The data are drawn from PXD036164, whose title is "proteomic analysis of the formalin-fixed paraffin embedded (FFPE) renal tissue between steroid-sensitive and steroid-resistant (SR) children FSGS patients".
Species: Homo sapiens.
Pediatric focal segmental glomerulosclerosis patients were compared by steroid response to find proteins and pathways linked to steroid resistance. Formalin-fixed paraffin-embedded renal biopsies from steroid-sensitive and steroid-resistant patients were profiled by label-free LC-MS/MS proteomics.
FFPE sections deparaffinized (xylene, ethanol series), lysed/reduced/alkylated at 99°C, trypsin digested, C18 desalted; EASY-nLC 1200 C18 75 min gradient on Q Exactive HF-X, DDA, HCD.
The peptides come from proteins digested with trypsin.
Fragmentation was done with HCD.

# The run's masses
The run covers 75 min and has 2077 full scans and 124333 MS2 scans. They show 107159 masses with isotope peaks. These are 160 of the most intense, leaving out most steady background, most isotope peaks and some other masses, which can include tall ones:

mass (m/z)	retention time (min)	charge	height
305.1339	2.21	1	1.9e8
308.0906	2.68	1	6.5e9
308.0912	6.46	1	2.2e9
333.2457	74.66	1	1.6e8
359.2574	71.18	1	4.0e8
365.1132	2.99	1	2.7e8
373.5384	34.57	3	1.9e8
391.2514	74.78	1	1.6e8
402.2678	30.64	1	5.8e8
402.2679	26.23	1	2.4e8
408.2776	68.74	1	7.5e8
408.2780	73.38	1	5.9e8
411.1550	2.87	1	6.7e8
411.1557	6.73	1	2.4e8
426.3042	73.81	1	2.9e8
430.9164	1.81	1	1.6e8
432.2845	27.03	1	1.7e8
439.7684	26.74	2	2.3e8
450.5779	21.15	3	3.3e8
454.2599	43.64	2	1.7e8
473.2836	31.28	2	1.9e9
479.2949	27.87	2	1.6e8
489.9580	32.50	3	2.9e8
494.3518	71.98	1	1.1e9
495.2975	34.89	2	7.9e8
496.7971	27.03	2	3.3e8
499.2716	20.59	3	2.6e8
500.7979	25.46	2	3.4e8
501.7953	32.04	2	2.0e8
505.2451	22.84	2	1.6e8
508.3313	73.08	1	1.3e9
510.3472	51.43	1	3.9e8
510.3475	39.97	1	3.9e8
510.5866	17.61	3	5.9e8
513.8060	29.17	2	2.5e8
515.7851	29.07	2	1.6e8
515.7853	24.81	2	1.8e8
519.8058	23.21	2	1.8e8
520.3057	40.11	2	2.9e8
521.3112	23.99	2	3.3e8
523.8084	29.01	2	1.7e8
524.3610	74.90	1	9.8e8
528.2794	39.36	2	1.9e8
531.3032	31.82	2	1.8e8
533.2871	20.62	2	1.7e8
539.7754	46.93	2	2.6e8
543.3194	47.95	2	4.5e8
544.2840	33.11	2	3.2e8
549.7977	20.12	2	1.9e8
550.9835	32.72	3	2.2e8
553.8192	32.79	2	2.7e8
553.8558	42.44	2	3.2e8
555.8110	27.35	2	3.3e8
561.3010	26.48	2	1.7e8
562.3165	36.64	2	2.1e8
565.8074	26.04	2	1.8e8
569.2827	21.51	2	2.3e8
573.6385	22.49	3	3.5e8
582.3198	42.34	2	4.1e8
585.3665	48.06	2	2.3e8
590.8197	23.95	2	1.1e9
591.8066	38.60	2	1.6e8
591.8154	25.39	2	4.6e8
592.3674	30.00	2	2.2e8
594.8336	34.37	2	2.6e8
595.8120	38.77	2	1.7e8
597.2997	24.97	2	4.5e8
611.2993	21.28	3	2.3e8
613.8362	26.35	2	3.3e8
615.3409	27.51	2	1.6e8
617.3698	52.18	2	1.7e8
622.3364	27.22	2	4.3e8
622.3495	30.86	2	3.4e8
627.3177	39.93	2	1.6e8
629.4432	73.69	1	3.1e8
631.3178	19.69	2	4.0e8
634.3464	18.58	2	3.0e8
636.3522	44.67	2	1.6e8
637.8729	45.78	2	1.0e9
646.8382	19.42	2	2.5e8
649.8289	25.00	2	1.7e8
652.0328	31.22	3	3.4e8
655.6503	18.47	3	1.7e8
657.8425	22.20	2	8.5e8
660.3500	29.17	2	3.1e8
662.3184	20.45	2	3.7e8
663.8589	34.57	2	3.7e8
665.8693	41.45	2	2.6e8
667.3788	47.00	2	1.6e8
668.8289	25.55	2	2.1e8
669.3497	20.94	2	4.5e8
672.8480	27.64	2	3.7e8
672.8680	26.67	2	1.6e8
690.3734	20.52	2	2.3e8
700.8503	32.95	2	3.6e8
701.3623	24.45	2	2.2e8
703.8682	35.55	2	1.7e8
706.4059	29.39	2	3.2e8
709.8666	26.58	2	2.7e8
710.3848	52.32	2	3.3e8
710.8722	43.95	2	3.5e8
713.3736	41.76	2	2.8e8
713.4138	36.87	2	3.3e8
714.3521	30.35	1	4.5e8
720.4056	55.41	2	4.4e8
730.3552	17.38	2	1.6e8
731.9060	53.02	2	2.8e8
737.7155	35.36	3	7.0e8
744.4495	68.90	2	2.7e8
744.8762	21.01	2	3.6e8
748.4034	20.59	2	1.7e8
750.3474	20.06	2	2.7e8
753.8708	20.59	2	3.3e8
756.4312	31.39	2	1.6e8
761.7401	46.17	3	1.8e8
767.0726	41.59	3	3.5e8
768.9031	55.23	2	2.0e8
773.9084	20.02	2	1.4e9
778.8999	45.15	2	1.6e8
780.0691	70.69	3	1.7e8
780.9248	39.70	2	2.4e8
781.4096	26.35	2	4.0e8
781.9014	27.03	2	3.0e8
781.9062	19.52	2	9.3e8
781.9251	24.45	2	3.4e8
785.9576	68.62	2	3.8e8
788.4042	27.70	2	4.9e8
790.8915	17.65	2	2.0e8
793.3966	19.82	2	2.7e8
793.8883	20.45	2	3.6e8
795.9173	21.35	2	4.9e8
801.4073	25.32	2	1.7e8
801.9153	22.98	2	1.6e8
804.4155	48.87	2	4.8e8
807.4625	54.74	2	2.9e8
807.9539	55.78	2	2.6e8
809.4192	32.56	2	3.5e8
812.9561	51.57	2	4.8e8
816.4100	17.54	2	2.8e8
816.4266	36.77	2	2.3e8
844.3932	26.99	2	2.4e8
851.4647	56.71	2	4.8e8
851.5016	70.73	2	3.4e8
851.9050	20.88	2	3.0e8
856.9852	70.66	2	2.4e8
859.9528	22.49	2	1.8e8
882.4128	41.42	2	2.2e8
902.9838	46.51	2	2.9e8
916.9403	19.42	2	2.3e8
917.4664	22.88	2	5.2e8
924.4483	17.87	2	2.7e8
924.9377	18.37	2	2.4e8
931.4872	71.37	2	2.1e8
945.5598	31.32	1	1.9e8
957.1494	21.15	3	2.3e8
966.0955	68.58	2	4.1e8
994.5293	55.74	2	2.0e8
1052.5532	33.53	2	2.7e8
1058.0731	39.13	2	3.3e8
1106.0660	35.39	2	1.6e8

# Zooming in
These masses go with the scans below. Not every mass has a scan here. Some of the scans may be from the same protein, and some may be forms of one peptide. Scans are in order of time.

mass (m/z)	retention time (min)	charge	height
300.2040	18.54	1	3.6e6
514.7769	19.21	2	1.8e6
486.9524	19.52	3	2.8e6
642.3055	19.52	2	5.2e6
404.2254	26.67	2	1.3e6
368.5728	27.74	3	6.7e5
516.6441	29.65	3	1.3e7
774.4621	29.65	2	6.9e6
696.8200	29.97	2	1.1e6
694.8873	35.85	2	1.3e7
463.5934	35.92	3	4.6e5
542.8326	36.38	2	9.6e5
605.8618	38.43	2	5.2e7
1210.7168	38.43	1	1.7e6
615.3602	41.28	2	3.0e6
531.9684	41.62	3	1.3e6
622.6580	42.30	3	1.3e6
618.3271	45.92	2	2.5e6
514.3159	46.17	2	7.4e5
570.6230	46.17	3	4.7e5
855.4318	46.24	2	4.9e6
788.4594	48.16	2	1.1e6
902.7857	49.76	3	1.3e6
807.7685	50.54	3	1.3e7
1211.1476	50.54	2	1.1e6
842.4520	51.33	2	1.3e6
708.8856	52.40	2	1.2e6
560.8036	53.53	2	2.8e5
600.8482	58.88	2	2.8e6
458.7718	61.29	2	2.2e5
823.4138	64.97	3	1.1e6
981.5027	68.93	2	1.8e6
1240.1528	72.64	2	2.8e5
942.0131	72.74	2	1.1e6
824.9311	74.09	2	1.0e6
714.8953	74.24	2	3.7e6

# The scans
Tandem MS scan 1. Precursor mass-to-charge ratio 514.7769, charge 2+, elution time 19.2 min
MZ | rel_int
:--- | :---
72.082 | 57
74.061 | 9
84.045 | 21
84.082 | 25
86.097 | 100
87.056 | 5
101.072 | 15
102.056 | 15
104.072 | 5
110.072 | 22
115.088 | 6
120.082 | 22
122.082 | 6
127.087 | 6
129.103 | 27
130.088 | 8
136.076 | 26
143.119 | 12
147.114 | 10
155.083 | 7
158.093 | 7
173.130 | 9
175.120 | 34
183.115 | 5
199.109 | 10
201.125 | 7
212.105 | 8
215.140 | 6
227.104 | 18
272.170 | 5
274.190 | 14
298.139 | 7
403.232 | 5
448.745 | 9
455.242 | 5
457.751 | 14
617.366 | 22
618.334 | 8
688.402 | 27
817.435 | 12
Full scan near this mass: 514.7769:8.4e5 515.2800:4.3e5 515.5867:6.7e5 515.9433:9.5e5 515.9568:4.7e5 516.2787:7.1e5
Top hit: GGPEATLEVR, firm
Peak annotations: {"175.120": "y1", "274.190": "y2", "403.232": "y3", "617.366": "y5", "688.402": "y6", "817.435": "y7", "457.751": "y8^2", "212.105": "b3", "158.093": "y1-NH3", "448.745": "y8-H2O^2", "87.056": "a2", "127.087": "internal-GP-CO", "155.083": "internal-GP", "199.109": "internal-PE-CO", "215.140": "internal-TL", "227.104": "internal-PE", "298.139": "internal-PEA", "72.082": "imm V", "74.061": "imm T", "84.045": "imm E-H2O", "86.097": "imm L/I", "102.056": "imm E"}

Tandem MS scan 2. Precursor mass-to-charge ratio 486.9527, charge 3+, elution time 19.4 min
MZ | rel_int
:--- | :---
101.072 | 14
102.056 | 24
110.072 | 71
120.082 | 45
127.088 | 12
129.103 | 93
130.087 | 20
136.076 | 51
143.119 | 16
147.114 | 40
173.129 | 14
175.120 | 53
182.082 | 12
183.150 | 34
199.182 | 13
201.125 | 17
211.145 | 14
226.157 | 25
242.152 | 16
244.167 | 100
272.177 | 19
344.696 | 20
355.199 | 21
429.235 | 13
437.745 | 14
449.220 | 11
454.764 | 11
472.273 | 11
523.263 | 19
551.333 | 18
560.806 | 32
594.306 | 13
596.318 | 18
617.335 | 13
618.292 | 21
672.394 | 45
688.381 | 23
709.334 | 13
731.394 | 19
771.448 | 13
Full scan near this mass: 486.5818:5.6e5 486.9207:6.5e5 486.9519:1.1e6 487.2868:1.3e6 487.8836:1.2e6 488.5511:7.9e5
Top hit: KPLPDHVSIVEPK, firm
Peak annotations: {"147.114": "y1", "244.167": "y2", "472.273": "y4", "672.394": "y6", "454.764": "y8^2", "560.806": "y10^2", "226.157": "b2", "688.381": "b6", "344.696": "b6^2", "437.745": "b8^2", "129.103": "y1-H2O", "130.087": "y1-NH3", "355.199": "y3-H2O", "429.235": "b8-NH3^2", "173.129": "internal-SI-CO", "183.150": "internal-PL-CO", "201.125": "internal-SI", "211.145": "internal-PL", "449.220": "internal-PDHV", "102.056": "imm E", "110.072": "imm H"}

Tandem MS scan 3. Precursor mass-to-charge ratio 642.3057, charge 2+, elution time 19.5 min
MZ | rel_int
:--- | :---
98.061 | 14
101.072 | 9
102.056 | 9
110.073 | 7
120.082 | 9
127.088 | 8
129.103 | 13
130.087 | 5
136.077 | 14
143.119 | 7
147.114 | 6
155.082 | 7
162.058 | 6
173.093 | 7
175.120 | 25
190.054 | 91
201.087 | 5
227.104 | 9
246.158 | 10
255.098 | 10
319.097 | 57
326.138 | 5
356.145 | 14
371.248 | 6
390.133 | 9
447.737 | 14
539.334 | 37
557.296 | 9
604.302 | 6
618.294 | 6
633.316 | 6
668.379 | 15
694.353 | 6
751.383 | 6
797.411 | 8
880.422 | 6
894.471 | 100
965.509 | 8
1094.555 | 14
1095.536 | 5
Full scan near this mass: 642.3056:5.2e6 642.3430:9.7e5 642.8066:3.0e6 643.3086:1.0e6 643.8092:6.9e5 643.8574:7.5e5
Top hit: (ac)-M(ox)EAPEEPAPVR, firm
Peak annotations: {"175.120": "y1", "539.334": "y5", "668.379": "y6", "797.411": "y7", "894.471": "y8", "447.737": "y8^2", "965.509": "y9", "1094.555": "y10", "190.054": "b1", "319.097": "b2", "390.133": "b3", "255.098": "b2-CH4SO", "326.138": "b3-CH4SO", "162.058": "a1", "173.093": "internal-EA-CO", "201.087": "internal-EA", "227.104": "internal-PE", "356.145": "internal-PEE", "102.056": "imm E"}

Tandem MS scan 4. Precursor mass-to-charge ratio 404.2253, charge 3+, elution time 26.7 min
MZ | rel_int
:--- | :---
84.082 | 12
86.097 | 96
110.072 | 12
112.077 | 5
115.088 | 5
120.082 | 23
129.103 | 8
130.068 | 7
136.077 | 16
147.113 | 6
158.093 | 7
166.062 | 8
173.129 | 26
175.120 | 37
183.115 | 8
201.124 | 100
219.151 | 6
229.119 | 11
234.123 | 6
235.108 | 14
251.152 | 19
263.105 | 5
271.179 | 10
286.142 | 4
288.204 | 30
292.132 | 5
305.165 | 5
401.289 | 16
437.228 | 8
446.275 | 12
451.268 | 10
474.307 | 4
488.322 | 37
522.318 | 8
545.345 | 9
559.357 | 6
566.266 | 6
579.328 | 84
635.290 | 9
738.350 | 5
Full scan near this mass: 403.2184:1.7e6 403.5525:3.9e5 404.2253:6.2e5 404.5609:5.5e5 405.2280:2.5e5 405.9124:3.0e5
Top hit: unknown

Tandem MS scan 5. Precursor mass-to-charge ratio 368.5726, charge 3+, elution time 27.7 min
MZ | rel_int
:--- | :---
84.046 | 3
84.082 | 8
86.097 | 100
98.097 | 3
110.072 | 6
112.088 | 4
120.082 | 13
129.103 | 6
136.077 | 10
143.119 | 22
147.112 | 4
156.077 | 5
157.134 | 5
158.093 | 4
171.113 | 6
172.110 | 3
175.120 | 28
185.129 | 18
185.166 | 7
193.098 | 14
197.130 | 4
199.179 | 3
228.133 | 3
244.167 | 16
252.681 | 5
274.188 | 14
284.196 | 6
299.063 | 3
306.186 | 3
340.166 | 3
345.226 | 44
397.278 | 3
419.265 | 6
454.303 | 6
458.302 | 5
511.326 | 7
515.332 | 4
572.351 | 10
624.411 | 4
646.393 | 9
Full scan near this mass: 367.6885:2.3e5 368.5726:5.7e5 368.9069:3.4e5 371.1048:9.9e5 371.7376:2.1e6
Top hit: YK(me)LLGGLAVR, good
Peak annotations: {"175.120": "y1", "274.188": "y2", "345.226": "y3", "515.332": "y5", "572.351": "y6", "306.186": "b2", "419.265": "b3", "646.393": "b6", "158.093": "y1-NH3", "143.119": "internal-LG-CO", "157.134": "internal-LA-CO", "171.113": "internal-LG", "185.129": "internal-LA", "228.133": "internal-LGG", "284.196": "internal-LLG", "86.097": "imm L/I", "112.088": "imm R-NH3", "136.077": "imm Y"}

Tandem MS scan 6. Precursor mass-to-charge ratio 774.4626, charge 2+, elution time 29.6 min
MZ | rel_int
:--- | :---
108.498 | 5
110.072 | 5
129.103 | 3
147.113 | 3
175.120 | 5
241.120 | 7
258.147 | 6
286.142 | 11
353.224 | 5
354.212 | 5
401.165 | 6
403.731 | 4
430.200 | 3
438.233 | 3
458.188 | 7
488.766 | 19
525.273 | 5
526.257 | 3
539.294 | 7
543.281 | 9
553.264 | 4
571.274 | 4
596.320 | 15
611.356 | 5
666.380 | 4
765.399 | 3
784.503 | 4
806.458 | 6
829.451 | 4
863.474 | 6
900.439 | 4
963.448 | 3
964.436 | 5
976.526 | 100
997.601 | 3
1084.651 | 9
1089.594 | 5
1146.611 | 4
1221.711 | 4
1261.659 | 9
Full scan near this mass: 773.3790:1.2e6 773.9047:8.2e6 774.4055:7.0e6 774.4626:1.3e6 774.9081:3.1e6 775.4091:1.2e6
Top hit: VVQHSNVVINLIGR, good
Peak annotations: {"175.120": "y1", "784.503": "y7", "997.601": "y9", "1084.651": "y10", "1221.711": "y11", "611.356": "y11^2", "863.474": "b8", "666.380": "y12-H2O^2", "110.072": "imm H"}

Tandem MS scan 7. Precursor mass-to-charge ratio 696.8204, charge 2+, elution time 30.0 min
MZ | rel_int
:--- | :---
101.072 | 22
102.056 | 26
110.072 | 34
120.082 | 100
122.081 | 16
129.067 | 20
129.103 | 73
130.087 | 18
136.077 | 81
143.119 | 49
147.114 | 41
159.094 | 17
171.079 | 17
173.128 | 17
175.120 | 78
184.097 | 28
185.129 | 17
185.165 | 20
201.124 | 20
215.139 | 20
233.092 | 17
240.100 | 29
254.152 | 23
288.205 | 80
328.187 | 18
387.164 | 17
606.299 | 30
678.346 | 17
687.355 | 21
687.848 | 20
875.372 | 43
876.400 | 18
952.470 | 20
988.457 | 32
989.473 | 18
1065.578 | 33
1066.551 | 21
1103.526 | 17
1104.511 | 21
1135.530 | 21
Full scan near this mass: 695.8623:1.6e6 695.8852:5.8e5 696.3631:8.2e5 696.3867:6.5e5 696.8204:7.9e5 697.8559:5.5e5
Top hit: unidentified

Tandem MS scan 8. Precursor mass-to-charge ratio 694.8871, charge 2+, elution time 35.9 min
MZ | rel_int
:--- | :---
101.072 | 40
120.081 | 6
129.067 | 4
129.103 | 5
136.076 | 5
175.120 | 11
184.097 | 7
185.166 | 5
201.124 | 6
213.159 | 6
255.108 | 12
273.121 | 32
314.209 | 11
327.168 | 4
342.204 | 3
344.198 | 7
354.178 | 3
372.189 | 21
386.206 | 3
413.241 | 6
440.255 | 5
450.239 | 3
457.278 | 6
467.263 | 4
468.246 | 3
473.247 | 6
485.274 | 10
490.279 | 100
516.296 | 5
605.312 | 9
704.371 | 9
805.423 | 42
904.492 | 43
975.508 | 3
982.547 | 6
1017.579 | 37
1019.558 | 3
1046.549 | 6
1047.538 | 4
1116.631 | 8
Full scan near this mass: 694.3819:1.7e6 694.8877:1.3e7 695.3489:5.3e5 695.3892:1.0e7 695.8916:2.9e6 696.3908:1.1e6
Top hit: GSQVLVTVDPAFR, firm
Peak annotations: {"175.120": "y1", "490.279": "y4", "605.312": "y5", "704.371": "y6", "805.423": "y7", "904.492": "y8", "1017.579": "y9", "273.121": "b3", "372.189": "b4", "485.274": "b5", "473.247": "y4-NH3", "255.108": "b3-H2O", "354.178": "b4-H2O", "467.263": "b5-H2O", "468.246": "b5-NH3", "457.278": "a5", "185.166": "internal-VL-CO", "201.124": "internal-VT", "213.159": "internal-VL", "314.209": "internal-LVT", "101.072": "imm Q", "120.081": "imm F"}

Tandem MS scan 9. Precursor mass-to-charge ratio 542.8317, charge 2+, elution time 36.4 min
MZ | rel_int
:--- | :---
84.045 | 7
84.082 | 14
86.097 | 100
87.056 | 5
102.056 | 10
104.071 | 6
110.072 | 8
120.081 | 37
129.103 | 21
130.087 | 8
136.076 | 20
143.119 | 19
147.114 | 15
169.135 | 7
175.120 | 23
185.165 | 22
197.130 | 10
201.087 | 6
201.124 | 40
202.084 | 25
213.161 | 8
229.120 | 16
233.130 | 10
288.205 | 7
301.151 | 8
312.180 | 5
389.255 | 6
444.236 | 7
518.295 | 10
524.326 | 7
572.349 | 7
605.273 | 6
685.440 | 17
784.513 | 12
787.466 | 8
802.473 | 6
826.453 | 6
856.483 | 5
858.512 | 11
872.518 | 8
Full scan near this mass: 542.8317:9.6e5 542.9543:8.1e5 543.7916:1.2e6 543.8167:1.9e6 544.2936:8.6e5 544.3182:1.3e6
Top hit: SNVVINLIGR, firm
Peak annotations: {"175.120": "y1", "572.349": "y5", "685.440": "y6", "784.513": "y7", "202.084": "b2", "301.151": "b3", "86.097": "imm L/I", "87.056": "imm N"}

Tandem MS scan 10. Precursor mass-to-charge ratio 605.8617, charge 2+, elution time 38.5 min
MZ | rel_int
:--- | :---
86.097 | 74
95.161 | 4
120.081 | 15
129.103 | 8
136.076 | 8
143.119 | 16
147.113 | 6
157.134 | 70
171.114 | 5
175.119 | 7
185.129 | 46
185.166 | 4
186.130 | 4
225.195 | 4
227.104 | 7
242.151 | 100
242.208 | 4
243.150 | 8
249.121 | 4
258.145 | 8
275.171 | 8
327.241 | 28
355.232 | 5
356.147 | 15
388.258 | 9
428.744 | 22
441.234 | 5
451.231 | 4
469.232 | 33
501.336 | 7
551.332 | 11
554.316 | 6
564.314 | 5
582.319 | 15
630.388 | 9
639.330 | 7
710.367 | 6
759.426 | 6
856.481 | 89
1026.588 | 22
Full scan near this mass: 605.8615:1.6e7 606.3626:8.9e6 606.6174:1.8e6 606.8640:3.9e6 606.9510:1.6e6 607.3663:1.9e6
Top hit: AIGLPEELIQK, firm
Peak annotations: {"147.113": "y1", "275.171": "y2", "388.258": "y3", "501.336": "y4", "630.388": "y5", "759.426": "y6", "856.481": "y7", "428.744": "y7^2", "1026.588": "y9", "185.129": "b2", "242.151": "b3", "355.232": "b4", "710.367": "b7", "129.103": "y1-H2O", "258.145": "y2-NH3", "157.134": "a2", "327.241": "a4", "143.119": "internal-IG-CO", "171.114": "internal-IG", "227.104": "internal-PE", "356.147": "internal-PEE", "469.232": "internal-LPEE", "582.319": "internal-PEELI", "86.097": "imm L/I"}

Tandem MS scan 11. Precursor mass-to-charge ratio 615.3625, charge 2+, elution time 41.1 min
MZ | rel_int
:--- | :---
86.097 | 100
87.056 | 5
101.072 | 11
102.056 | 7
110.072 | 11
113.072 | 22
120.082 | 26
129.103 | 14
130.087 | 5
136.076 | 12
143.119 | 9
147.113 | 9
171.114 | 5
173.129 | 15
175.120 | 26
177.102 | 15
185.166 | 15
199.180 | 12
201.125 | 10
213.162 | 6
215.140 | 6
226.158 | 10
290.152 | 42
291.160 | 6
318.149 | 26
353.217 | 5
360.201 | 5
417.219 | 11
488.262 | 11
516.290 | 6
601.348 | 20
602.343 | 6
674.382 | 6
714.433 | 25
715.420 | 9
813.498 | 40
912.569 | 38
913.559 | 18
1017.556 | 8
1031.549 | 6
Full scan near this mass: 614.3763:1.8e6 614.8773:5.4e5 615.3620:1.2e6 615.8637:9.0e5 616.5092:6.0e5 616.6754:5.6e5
Top hit: (cam)-M(ox)LVVLLQANR, fair
Peak annotations: {"175.120": "y1", "360.201": "y3", "488.262": "y4", "601.348": "y5", "714.433": "y6", "813.498": "y7", "912.569": "y8", "318.149": "b2", "417.219": "b3", "516.290": "b4", "290.152": "a2", "185.166": "internal-LV-CO", "213.162": "internal-LV", "86.097": "imm L/I", "87.056": "imm N", "101.072": "imm Q"}

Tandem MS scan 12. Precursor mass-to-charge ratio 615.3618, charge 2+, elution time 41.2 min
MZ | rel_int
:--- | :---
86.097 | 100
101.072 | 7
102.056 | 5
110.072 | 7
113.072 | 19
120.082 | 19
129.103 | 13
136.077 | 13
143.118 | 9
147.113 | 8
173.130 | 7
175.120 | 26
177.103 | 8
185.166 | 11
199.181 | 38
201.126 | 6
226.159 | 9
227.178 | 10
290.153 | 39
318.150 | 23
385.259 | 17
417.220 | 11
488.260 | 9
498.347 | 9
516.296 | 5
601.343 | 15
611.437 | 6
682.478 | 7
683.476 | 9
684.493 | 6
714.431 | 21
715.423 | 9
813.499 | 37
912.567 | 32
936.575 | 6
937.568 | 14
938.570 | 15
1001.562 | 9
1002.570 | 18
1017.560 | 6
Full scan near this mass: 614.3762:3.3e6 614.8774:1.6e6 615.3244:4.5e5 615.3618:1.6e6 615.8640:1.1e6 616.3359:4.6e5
Top hit: (cam)-M(ox)LVVLLQANR, fair
Peak annotations: {"175.120": "y1", "488.260": "y4", "601.343": "y5", "714.431": "y6", "813.499": "y7", "912.567": "y8", "318.150": "b2", "417.220": "b3", "290.153": "a2", "199.181": "internal-LL-CO", "227.178": "internal-LL", "86.097": "imm L/I", "101.072": "imm Q"}

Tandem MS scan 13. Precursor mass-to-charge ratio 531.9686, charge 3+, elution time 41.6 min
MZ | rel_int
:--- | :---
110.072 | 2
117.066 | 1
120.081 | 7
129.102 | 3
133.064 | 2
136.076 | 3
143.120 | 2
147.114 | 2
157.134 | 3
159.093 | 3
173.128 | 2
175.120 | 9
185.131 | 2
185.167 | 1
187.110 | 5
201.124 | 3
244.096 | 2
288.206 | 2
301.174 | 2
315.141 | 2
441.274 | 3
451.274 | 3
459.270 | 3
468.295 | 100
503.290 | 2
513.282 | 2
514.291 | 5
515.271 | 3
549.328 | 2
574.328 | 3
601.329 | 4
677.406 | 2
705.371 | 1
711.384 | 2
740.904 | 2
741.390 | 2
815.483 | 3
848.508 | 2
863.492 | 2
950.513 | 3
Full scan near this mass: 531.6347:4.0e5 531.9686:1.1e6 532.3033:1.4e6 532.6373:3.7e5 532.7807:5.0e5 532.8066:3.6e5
Top hit: IAWTH(cam)ITIPESLR, speculative
Peak annotations: {"175.120": "y1", "288.206": "y2", "601.329": "y5", "301.174": "y5^2", "815.483": "y7", "705.371": "y11^2", "740.904": "y12^2", "185.131": "b2", "157.134": "a2", "110.072": "imm H", "159.093": "imm W"}

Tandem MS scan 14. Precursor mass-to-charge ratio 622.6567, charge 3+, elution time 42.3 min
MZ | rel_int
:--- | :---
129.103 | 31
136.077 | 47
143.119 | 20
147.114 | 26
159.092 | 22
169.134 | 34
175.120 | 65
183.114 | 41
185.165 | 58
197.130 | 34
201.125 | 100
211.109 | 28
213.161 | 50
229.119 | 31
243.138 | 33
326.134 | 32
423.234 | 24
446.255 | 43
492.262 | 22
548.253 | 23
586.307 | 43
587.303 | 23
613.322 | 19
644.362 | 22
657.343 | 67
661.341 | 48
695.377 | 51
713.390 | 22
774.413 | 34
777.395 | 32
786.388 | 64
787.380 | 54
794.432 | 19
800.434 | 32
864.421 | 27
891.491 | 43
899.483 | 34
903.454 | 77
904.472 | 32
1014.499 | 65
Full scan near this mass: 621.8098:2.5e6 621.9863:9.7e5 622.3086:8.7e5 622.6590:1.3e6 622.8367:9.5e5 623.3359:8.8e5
Top hit: RFDEILEVSDGIM(ox)VAR, firm
Peak annotations: {"175.120": "y1", "492.262": "y4", "777.395": "y7", "864.421": "y8", "548.253": "b4", "661.341": "b5", "774.413": "b6", "903.454": "b7", "800.434": "y8-CH4SO"}

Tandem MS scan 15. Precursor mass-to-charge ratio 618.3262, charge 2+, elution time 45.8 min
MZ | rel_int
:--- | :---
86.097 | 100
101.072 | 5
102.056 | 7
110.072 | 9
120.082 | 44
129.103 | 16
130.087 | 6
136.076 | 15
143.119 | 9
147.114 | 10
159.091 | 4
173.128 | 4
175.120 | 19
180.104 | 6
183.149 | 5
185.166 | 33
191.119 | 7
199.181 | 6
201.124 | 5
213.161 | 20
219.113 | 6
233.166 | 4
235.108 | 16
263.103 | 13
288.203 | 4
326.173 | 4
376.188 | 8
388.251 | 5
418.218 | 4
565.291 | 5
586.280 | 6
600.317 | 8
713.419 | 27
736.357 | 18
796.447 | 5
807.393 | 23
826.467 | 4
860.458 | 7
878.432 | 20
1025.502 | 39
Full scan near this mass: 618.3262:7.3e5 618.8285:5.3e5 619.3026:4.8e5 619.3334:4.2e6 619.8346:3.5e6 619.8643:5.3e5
Top hit: DFIM(ox)PLDLGAK, firm
Peak annotations: {"147.114": "y1", "388.251": "y4", "713.419": "y7", "860.458": "y8", "263.103": "b2", "376.188": "b3", "129.103": "y1-H2O", "130.087": "y1-NH3", "201.124": "y2-NH3", "235.108": "a2", "326.173": "internal-PLD", "86.097": "imm L/I", "120.082": "imm F"}

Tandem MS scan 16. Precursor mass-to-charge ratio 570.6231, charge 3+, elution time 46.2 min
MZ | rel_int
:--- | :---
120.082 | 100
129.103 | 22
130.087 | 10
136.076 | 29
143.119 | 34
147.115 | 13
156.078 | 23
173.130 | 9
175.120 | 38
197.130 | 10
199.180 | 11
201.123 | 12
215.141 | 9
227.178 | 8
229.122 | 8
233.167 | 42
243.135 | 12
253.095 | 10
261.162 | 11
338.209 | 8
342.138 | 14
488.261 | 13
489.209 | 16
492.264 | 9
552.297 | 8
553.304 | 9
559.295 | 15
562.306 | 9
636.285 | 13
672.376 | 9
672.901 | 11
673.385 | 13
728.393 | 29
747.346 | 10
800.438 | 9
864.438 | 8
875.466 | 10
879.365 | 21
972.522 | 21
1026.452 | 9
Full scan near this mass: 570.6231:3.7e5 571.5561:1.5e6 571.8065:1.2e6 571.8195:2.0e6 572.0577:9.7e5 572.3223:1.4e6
Against scan 14, this peptide measures about 156.10 Da lighter. Recurring here: scan 14's y1, y4 and y8. Shifted by that mass: that scan's b7 to 747.346 (b6 here).
Top hit: FDEILEVSDGIM(ox)VAR, good
Peak annotations: {"175.120": "y1", "492.264": "y4", "864.438": "y8", "747.346": "b6", "120.082": "imm F"}

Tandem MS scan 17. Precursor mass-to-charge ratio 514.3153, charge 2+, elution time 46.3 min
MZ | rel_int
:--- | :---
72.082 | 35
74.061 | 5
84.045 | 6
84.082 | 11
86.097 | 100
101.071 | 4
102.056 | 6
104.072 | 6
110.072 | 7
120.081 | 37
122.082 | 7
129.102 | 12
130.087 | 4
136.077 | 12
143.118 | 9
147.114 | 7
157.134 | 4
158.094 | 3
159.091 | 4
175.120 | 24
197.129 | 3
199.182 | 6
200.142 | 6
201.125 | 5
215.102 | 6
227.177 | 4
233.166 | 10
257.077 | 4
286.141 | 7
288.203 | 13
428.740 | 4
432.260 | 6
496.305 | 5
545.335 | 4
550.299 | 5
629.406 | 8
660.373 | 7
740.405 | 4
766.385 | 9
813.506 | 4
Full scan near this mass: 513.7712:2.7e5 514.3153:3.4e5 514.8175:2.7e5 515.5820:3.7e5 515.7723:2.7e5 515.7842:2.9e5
Top hit: VDALLLDLR, firm
Peak annotations: {"175.120": "y1", "288.203": "y2", "629.406": "y5", "813.506": "y7", "215.102": "b2", "286.141": "b3", "740.405": "b7", "158.094": "y1-NH3", "199.182": "internal-LL-CO", "227.177": "internal-LL", "72.082": "imm V", "86.097": "imm L/I"}

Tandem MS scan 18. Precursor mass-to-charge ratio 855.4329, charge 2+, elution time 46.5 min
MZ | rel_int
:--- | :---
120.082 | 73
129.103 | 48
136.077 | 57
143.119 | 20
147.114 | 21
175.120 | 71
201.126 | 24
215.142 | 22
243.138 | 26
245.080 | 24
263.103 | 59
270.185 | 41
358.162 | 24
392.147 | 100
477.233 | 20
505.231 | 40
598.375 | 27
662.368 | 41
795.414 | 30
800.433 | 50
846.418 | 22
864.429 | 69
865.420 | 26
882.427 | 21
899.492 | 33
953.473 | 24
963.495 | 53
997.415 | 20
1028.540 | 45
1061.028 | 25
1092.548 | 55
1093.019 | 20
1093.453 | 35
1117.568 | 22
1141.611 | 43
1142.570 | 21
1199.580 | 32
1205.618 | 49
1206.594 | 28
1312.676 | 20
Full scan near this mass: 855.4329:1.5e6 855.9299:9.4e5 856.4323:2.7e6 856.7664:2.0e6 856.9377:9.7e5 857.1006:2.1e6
Relative to scan 14, the neutral mass is about 156.10 Da lighter. Shared peaks include scan 14's y1 and y8. Shifted by that mass: scan 14's b4 to 392.147 (b3 here).
Top hit: FDEILEVSDGIM(ox)VAR, firm
Peak annotations: {"175.120": "y1", "662.368": "y6", "864.429": "y8", "963.495": "y9", "1092.548": "y10", "1205.618": "y11", "263.103": "b2", "392.147": "b3", "505.231": "b4", "846.418": "b7", "800.433": "y8-CH4SO", "899.492": "y9-CH4SO", "1028.540": "y10-CH4SO", "477.233": "a4", "245.080": "internal-DE", "358.162": "internal-DEI", "120.082": "imm F"}

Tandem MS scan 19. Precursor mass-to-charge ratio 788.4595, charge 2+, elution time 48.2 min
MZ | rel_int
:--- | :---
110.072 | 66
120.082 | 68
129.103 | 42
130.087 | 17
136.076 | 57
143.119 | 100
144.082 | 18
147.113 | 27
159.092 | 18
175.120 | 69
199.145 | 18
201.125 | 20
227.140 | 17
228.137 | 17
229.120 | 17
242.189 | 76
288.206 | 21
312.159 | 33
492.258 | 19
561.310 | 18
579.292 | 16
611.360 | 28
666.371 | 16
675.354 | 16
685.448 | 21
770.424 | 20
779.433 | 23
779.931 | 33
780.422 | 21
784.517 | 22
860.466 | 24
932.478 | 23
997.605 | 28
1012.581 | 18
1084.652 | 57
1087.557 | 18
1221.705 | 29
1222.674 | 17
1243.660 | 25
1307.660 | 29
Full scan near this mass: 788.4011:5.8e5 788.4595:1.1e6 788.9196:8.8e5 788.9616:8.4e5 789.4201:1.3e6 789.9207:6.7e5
Against scan 6, this peptide measures about 27.99 Da heavier. Shared peaks include scan 6's y1, y10, y11 and y11^2.
Top hit: (fo)-VVQHSNVVINLIGR, fair
Peak annotations: {"175.120": "y1", "1084.652": "y10", "1221.705": "y11", "611.360": "y11^2", "227.140": "b2", "492.258": "b4", "579.292": "b5", "199.145": "a2", "110.072": "imm H"}

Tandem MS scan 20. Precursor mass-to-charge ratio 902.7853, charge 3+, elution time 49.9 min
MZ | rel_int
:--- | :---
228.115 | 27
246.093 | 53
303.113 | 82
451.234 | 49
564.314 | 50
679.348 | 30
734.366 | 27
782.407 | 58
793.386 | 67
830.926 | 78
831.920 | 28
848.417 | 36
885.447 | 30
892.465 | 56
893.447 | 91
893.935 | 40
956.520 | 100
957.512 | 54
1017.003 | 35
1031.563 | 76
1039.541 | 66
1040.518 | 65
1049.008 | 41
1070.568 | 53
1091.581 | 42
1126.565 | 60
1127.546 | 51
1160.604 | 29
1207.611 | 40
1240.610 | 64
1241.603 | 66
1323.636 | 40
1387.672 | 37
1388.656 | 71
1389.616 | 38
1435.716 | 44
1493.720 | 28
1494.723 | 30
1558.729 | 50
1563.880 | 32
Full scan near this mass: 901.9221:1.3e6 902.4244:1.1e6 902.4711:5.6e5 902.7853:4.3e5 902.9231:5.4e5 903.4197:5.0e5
Top hit: unassigned

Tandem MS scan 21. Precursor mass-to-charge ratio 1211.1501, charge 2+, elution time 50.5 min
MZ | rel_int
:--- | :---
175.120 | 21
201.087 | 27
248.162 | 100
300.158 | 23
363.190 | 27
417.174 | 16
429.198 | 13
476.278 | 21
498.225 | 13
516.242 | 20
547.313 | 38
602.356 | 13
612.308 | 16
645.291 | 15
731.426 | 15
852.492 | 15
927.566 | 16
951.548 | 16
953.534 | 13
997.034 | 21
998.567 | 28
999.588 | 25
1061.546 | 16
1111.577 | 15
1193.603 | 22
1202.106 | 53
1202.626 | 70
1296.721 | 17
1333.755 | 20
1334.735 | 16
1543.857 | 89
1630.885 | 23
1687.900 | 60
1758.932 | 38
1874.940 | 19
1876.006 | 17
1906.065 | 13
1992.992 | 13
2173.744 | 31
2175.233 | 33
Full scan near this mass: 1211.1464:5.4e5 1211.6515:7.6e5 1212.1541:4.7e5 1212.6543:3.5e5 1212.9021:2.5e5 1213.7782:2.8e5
Top hit: EAVESFAGSPLSYRPVAIALDTK, firm
Peak annotations: {"248.162": "y2", "363.190": "y3", "476.278": "y4", "547.313": "y5", "731.426": "y7", "927.566": "y9", "1333.755": "y12", "1543.857": "y14", "1630.885": "y15", "1906.065": "y18", "953.534": "y18^2", "997.034": "y19^2", "1061.546": "y20^2", "201.087": "b2", "300.158": "b3", "429.198": "b4", "1874.940": "b18", "498.225": "b5-H2O", "645.291": "b6-H2O", "1202.626": "p-NH3^2"}

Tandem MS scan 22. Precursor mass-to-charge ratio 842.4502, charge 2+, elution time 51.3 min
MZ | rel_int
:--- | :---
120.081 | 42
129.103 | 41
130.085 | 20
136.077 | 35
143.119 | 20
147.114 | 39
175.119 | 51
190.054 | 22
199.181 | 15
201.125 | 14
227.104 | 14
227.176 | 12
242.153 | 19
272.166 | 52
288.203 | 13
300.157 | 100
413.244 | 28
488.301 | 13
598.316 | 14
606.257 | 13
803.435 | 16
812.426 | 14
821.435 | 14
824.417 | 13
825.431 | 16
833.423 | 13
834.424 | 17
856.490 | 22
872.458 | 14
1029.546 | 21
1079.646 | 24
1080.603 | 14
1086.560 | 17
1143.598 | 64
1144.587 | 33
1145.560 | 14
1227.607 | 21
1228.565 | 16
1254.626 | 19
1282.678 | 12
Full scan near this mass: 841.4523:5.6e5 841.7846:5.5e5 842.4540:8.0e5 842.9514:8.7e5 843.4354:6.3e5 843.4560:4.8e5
Top hit: (fo)-TGILQGGPESEVELVK, speculative
Peak annotations: {"147.114": "y1", "488.301": "y4", "1029.546": "y9", "1086.560": "y10", "1143.598": "y11", "300.157": "b3", "413.244": "b4", "598.316": "b6", "129.103": "y1-H2O", "130.085": "y1-NH3", "1254.626": "y12-NH3", "272.166": "a3", "833.423": "p-H2O^2", "199.181": "internal-IL-CO", "227.104": "internal-PE", "227.176": "internal-IL", "242.153": "internal-LQ"}

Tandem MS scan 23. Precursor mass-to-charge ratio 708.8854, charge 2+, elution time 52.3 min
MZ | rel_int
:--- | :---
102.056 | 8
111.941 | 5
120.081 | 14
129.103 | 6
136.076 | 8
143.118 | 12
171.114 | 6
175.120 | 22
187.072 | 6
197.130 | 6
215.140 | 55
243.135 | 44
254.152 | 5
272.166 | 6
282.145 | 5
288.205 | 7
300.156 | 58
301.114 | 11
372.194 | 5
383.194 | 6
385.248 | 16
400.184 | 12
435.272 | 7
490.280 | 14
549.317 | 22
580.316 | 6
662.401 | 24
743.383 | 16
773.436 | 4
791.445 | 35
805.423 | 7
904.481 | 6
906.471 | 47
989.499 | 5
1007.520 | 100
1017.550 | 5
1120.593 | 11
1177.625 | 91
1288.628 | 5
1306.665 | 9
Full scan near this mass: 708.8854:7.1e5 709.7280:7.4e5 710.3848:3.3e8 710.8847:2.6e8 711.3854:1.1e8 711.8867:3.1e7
Top hit: (fo)-GSQVLVTVDPAFR, tentative
Peak annotations: {"175.120": "y1", "490.280": "y4", "805.423": "y7", "904.481": "y8", "301.114": "b3", "400.184": "b4", "383.194": "internal-VDPA", "120.081": "imm F"}

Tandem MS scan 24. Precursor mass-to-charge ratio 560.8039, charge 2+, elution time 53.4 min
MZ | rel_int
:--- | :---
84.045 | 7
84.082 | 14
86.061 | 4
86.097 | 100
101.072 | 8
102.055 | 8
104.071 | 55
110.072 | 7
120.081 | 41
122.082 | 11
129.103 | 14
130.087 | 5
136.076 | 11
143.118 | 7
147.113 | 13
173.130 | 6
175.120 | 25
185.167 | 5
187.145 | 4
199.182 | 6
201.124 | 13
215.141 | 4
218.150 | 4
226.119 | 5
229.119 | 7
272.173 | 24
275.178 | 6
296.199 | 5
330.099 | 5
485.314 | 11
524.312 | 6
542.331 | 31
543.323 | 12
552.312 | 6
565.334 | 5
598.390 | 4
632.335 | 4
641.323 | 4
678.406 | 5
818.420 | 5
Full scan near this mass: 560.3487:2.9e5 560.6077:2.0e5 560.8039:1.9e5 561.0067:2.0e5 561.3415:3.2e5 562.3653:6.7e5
Top hit: (fo)-EGDLLFTVAK, fair
Peak annotations: {"147.113": "y1", "218.150": "y2", "565.334": "y5", "129.103": "y1-H2O", "130.087": "y1-NH3", "201.124": "y2-NH3", "84.045": "imm E-H2O", "84.082": "imm K-NH3", "86.097": "imm L/I", "102.055": "imm E", "120.081": "imm F"}

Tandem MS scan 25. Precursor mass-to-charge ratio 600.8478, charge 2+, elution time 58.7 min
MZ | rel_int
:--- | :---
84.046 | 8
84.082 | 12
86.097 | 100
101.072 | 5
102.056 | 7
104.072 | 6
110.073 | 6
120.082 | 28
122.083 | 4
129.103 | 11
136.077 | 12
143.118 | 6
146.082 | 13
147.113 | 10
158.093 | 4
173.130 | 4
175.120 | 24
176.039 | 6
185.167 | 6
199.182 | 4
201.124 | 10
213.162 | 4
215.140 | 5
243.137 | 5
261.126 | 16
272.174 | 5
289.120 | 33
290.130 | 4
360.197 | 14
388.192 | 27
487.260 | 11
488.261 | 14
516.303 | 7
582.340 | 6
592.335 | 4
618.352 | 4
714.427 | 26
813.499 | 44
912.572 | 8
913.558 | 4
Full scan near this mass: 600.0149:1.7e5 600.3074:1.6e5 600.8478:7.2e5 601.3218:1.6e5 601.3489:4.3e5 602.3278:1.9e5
Top hit: (fo)-M(ox)LVVLLQANR, good
Peak annotations: {"175.120": "y1", "360.197": "y3", "488.261": "y4", "714.427": "y6", "813.499": "y7", "912.572": "y8", "176.039": "b1", "289.120": "b2", "388.192": "b3", "487.260": "b4", "158.093": "y1-NH3", "582.340": "b5-H2O", "261.126": "a2", "592.335": "p-NH3^2", "185.167": "internal-LV-CO", "213.162": "internal-LV", "84.046": "imm Q-NH3", "86.097": "imm L/I", "101.072": "imm Q"}

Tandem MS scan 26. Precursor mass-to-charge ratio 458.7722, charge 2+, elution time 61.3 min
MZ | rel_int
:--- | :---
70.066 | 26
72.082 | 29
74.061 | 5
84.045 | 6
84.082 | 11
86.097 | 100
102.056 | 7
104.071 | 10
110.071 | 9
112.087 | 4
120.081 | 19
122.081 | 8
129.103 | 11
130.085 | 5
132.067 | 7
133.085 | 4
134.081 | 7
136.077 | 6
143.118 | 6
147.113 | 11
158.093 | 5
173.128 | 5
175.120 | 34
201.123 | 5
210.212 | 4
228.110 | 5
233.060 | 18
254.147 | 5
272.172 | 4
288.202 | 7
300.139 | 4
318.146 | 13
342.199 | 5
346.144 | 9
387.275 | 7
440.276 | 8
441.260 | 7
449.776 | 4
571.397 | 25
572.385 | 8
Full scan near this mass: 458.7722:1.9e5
Top hit: (fo)-M(ox)GLLAVLR, good
Peak annotations: {"175.120": "y1", "288.202": "y2", "387.275": "y3", "571.397": "y5", "233.060": "b2", "346.144": "b3", "158.093": "y1-NH3", "318.146": "a3", "72.082": "imm V", "86.097": "imm L/I", "112.087": "imm R-NH3"}

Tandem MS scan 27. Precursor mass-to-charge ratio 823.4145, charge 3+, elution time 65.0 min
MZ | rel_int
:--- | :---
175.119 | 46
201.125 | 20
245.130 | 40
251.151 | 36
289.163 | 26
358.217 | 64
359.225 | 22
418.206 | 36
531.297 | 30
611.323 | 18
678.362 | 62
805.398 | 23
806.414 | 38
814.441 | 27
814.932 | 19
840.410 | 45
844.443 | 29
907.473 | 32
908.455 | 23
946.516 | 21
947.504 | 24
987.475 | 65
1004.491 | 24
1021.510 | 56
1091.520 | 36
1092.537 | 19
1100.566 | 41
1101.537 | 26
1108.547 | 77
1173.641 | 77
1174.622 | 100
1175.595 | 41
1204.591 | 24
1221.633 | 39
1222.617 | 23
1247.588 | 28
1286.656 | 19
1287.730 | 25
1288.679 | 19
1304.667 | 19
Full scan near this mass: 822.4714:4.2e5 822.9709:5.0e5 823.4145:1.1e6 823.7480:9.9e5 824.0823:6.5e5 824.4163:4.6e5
Top hit: LHNVFNDFLM(ox)LSNTQFIENR, firm
Peak annotations: {"175.119": "y1", "289.163": "y2", "418.206": "y3", "531.297": "y4", "678.362": "y5", "806.414": "y6", "907.473": "y7", "1021.510": "y8", "1108.547": "y9", "1221.633": "y10", "251.151": "b2", "611.323": "b5", "840.410": "b7", "987.475": "b8", "1100.566": "b9", "1247.588": "b10", "1004.491": "y8-NH3", "1091.520": "y9-NH3", "1204.591": "y10-NH3", "1304.667": "y11-CH4SO", "201.125": "internal-LS"}

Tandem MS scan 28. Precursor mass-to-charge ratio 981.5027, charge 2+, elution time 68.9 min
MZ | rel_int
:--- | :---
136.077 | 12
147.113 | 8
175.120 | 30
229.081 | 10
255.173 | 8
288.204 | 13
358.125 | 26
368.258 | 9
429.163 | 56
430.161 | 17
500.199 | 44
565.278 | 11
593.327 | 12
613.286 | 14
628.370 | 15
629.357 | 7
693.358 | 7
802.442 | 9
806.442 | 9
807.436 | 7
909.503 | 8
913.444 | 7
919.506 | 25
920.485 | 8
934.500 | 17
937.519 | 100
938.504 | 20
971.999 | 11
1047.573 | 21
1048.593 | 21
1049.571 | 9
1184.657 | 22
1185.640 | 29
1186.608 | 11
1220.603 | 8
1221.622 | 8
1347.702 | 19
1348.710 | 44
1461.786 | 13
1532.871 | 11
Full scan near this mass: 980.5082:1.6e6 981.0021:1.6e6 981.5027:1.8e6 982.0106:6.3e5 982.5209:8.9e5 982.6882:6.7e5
Top hit: EAEAAVYHRQLFEELR with an M+1 precursor, fair
Peak annotations: {"175.120": "y1", "288.204": "y2", "693.358": "y5", "806.442": "y6", "934.500": "y7", "807.436": "y13-H2O^2", "971.999": "p-H2O^2", "136.077": "imm Y"}

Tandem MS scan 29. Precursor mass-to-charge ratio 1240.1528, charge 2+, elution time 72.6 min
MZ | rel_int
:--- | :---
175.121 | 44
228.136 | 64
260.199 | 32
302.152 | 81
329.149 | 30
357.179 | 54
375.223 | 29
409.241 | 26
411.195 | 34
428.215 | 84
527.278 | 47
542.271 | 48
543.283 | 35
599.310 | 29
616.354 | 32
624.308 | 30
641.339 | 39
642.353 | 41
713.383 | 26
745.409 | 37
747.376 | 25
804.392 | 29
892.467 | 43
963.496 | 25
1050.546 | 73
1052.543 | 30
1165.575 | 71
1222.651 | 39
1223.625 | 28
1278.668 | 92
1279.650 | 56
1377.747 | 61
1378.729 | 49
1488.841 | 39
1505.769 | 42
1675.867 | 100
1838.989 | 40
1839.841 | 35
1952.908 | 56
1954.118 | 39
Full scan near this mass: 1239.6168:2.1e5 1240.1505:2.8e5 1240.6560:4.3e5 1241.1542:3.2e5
Top hit: VQEAVNYGLQVLDSAFEQLDIK, firm
Peak annotations: {"260.199": "y2", "375.223": "y3", "745.409": "y6", "892.467": "y7", "963.496": "y8", "1050.546": "y9", "1165.575": "y10", "1278.668": "y11", "1377.747": "y12", "1505.769": "y13", "1675.867": "y15", "1838.989": "y16", "228.136": "b2", "357.179": "b3", "428.215": "b4", "527.278": "b5", "804.392": "b7", "411.195": "b4-NH3", "624.308": "b6-NH3"}

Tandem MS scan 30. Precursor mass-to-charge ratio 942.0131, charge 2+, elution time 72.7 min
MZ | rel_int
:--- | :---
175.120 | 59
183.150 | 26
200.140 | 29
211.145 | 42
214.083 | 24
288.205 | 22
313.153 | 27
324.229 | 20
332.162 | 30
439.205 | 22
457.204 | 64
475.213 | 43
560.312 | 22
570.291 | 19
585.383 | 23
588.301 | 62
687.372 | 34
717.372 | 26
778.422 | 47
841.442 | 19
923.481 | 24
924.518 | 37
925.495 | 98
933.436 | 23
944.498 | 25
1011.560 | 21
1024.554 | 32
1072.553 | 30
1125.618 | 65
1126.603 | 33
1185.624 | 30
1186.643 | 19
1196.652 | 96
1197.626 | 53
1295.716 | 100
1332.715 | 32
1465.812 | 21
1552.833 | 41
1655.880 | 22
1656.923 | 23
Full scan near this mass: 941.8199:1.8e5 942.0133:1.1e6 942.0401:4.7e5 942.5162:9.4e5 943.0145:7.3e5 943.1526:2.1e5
Top hit: (cam)-SSVSGIVATVFGATGFLGR, fair
Peak annotations: {"175.120": "y1", "778.422": "y8", "925.495": "y9", "1024.554": "y10", "1125.618": "y11", "1196.652": "y12", "1295.716": "y13", "1465.812": "y15", "1552.833": "y16", "475.213": "b5", "588.301": "b6", "687.372": "b7", "214.083": "b2-H2O", "313.153": "b3-H2O", "457.204": "b5-H2O", "570.291": "b6-H2O", "841.442": "b9-H2O"}

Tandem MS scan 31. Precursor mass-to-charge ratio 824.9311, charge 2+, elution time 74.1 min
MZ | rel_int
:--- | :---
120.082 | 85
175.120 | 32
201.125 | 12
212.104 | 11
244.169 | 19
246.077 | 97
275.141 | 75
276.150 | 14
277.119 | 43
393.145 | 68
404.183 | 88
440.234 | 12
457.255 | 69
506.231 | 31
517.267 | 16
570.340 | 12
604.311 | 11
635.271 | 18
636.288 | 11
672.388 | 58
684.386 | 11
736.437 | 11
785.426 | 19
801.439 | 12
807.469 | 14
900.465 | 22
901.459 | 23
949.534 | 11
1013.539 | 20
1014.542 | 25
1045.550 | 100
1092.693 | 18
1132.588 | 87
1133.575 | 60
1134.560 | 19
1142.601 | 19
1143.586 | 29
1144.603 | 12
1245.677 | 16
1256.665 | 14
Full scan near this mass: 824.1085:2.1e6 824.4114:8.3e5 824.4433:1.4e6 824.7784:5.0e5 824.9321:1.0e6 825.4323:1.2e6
Top hit: (fo)-VFEISPFEPWITR, good
Peak annotations: {"175.120": "y1", "672.388": "y5", "801.439": "y6", "1045.550": "y8", "1132.588": "y9", "1245.677": "y10", "275.141": "b2", "404.183": "b3", "517.267": "b4", "201.125": "internal-IS", "277.119": "internal-FE", "120.082": "imm F"}

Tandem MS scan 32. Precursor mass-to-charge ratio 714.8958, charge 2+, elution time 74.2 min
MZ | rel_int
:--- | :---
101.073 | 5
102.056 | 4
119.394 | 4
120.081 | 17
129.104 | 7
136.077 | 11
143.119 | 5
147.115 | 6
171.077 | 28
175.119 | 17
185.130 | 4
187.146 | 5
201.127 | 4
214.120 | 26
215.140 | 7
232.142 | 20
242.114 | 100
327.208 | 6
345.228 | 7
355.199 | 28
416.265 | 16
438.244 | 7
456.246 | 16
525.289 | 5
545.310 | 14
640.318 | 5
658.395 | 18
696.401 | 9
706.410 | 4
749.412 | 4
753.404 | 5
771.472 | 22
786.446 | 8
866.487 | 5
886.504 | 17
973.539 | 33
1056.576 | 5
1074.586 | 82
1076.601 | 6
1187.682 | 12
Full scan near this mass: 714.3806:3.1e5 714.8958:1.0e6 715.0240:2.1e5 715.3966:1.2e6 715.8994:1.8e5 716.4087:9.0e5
Top hit: (fo)-AAAITSDILEALGR, good
Peak annotations: {"175.119": "y1", "232.142": "y2", "345.228": "y3", "416.265": "y4", "545.310": "y5", "658.395": "y6", "771.472": "y7", "886.504": "y8", "973.539": "y9", "1074.586": "y10", "1187.682": "y11", "171.077": "b2", "242.114": "b3", "355.199": "b4", "456.246": "b5", "1056.576": "y10-H2O", "438.244": "b5-H2O", "214.120": "a3", "185.130": "internal-AI", "187.146": "internal-IT-CO", "215.140": "internal-IT", "102.056": "imm E"}

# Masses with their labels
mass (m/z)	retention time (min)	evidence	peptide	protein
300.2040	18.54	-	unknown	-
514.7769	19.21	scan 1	GGPEATLEVR	SLC47A1
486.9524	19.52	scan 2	KPLPDHVSIVEPK	RPS3
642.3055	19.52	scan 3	(ac)-M(ox)EAPEEPAPVR	SLC47A1
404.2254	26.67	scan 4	unknown	-
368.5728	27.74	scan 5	YK(me)LLGGLAVR	RPS3
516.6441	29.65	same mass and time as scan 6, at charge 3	VVQHSNVVINLIGR	NDUFA9
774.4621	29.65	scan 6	VVQHSNVVINLIGR	NDUFA9
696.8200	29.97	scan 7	unknown	-
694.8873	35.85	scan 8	GSQVLVTVDPAFR	PKLR
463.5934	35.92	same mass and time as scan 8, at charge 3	GSQVLVTVDPAFR	PKLR
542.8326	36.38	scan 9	SNVVINLIGR	NDUFA9
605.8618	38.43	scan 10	AIGLPEELIQK	FABP1
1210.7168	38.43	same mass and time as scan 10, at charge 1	AIGLPEELIQK	FABP1
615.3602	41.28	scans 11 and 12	(cam)-M(ox)LVVLLQANR (uncertain)	ANXA5, if the peptide is right
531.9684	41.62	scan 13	IAWTH(cam)ITIPESLR (only a guess)	TOLLIP, if the peptide is right
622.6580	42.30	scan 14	RFDEILEVSDGIM(ox)VAR	PKLR
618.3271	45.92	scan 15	DFIM(ox)PLDLGAK	D2HGDH
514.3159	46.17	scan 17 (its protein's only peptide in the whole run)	VDALLLDLR	MED6 (rests on one peptide)
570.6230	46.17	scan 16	FDEILEVSDGIM(ox)VAR	PKLR
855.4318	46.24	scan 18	FDEILEVSDGIM(ox)VAR	PKLR
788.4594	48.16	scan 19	(fo)-VVQHSNVVINLIGR (uncertain)	NDUFA9, if the peptide is right
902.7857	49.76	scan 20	unknown	-
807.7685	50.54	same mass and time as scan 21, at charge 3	EAVESFAGSPLSYRPVAIALDTK	PKLR
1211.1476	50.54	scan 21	EAVESFAGSPLSYRPVAIALDTK	PKLR
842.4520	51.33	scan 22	(fo)-TGILQGGPESEVELVK (only a guess)	PKLR, if the peptide is right
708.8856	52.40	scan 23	(fo)-GSQVLVTVDPAFR (only a guess)	PKLR, if the peptide is right
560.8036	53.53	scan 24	(fo)-EGDLLFTVAK (uncertain)	EIF3I, if the peptide is right
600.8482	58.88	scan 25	(fo)-M(ox)LVVLLQANR	ANXA5
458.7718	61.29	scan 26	(fo)-M(ox)GLLAVLR	PGM3
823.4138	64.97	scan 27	LHNVFNDFLM(ox)LSNTQFIENR	WASHC2A (or a close relative)
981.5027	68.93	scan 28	EAEAAVYHRQLFEELR with an M+1 precursor (uncertain)	PKLR, if the peptide is right
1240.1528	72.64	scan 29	VQEAVNYGLQVLDSAFEQLDIK	WASHC2A (or a close relative)
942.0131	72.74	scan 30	(cam)-SSVSGIVATVFGATGFLGR (uncertain)	NDUFA9, if the peptide is right
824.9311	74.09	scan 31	(fo)-VFEISPFEPWITR	NDUFA9
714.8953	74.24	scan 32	(fo)-AAAITSDILEALGR	POSTN

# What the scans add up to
- Scans 1 and 3: 2 peptides of Multidrug and toxin extrusion protein 1 (SLC47A1, Q96FL8). These scans cover residues 1-21 of its 570 residues.
- Scans 2 and 5: 2 peptides of Small ribosomal subunit protein uS3 (RPS3, P23396). These scans cover residues 107-116 and 202-214 of its 243 residues.
- Scans 6, 9 and 31: 3 peptides of NADH dehydrogenase [ubiquinone] 1 alpha subcomplex subunit 9, mitochondrial (NDUFA9, Q16795). These scans cover residues 119-132 and 304-316 of its 377 residues. Scans 19 and 30 may belong here too.
- Scans 8, 14, 16, 18 and 21: 4 peptides of Pyruvate kinase PKLR (PKLR, P30613). These scans cover residues 136-158, 180-192 and 322-337 of its 574 residues. Scans 22, 23 and 28 may belong here too.
- Scans 27 and 29: 2 peptides of WASH complex subunit 2A (WASHC2A, Q641Q2). These scans cover residues 79-98 and 133-154 of its 1341 residues. Each could also come from a close relative.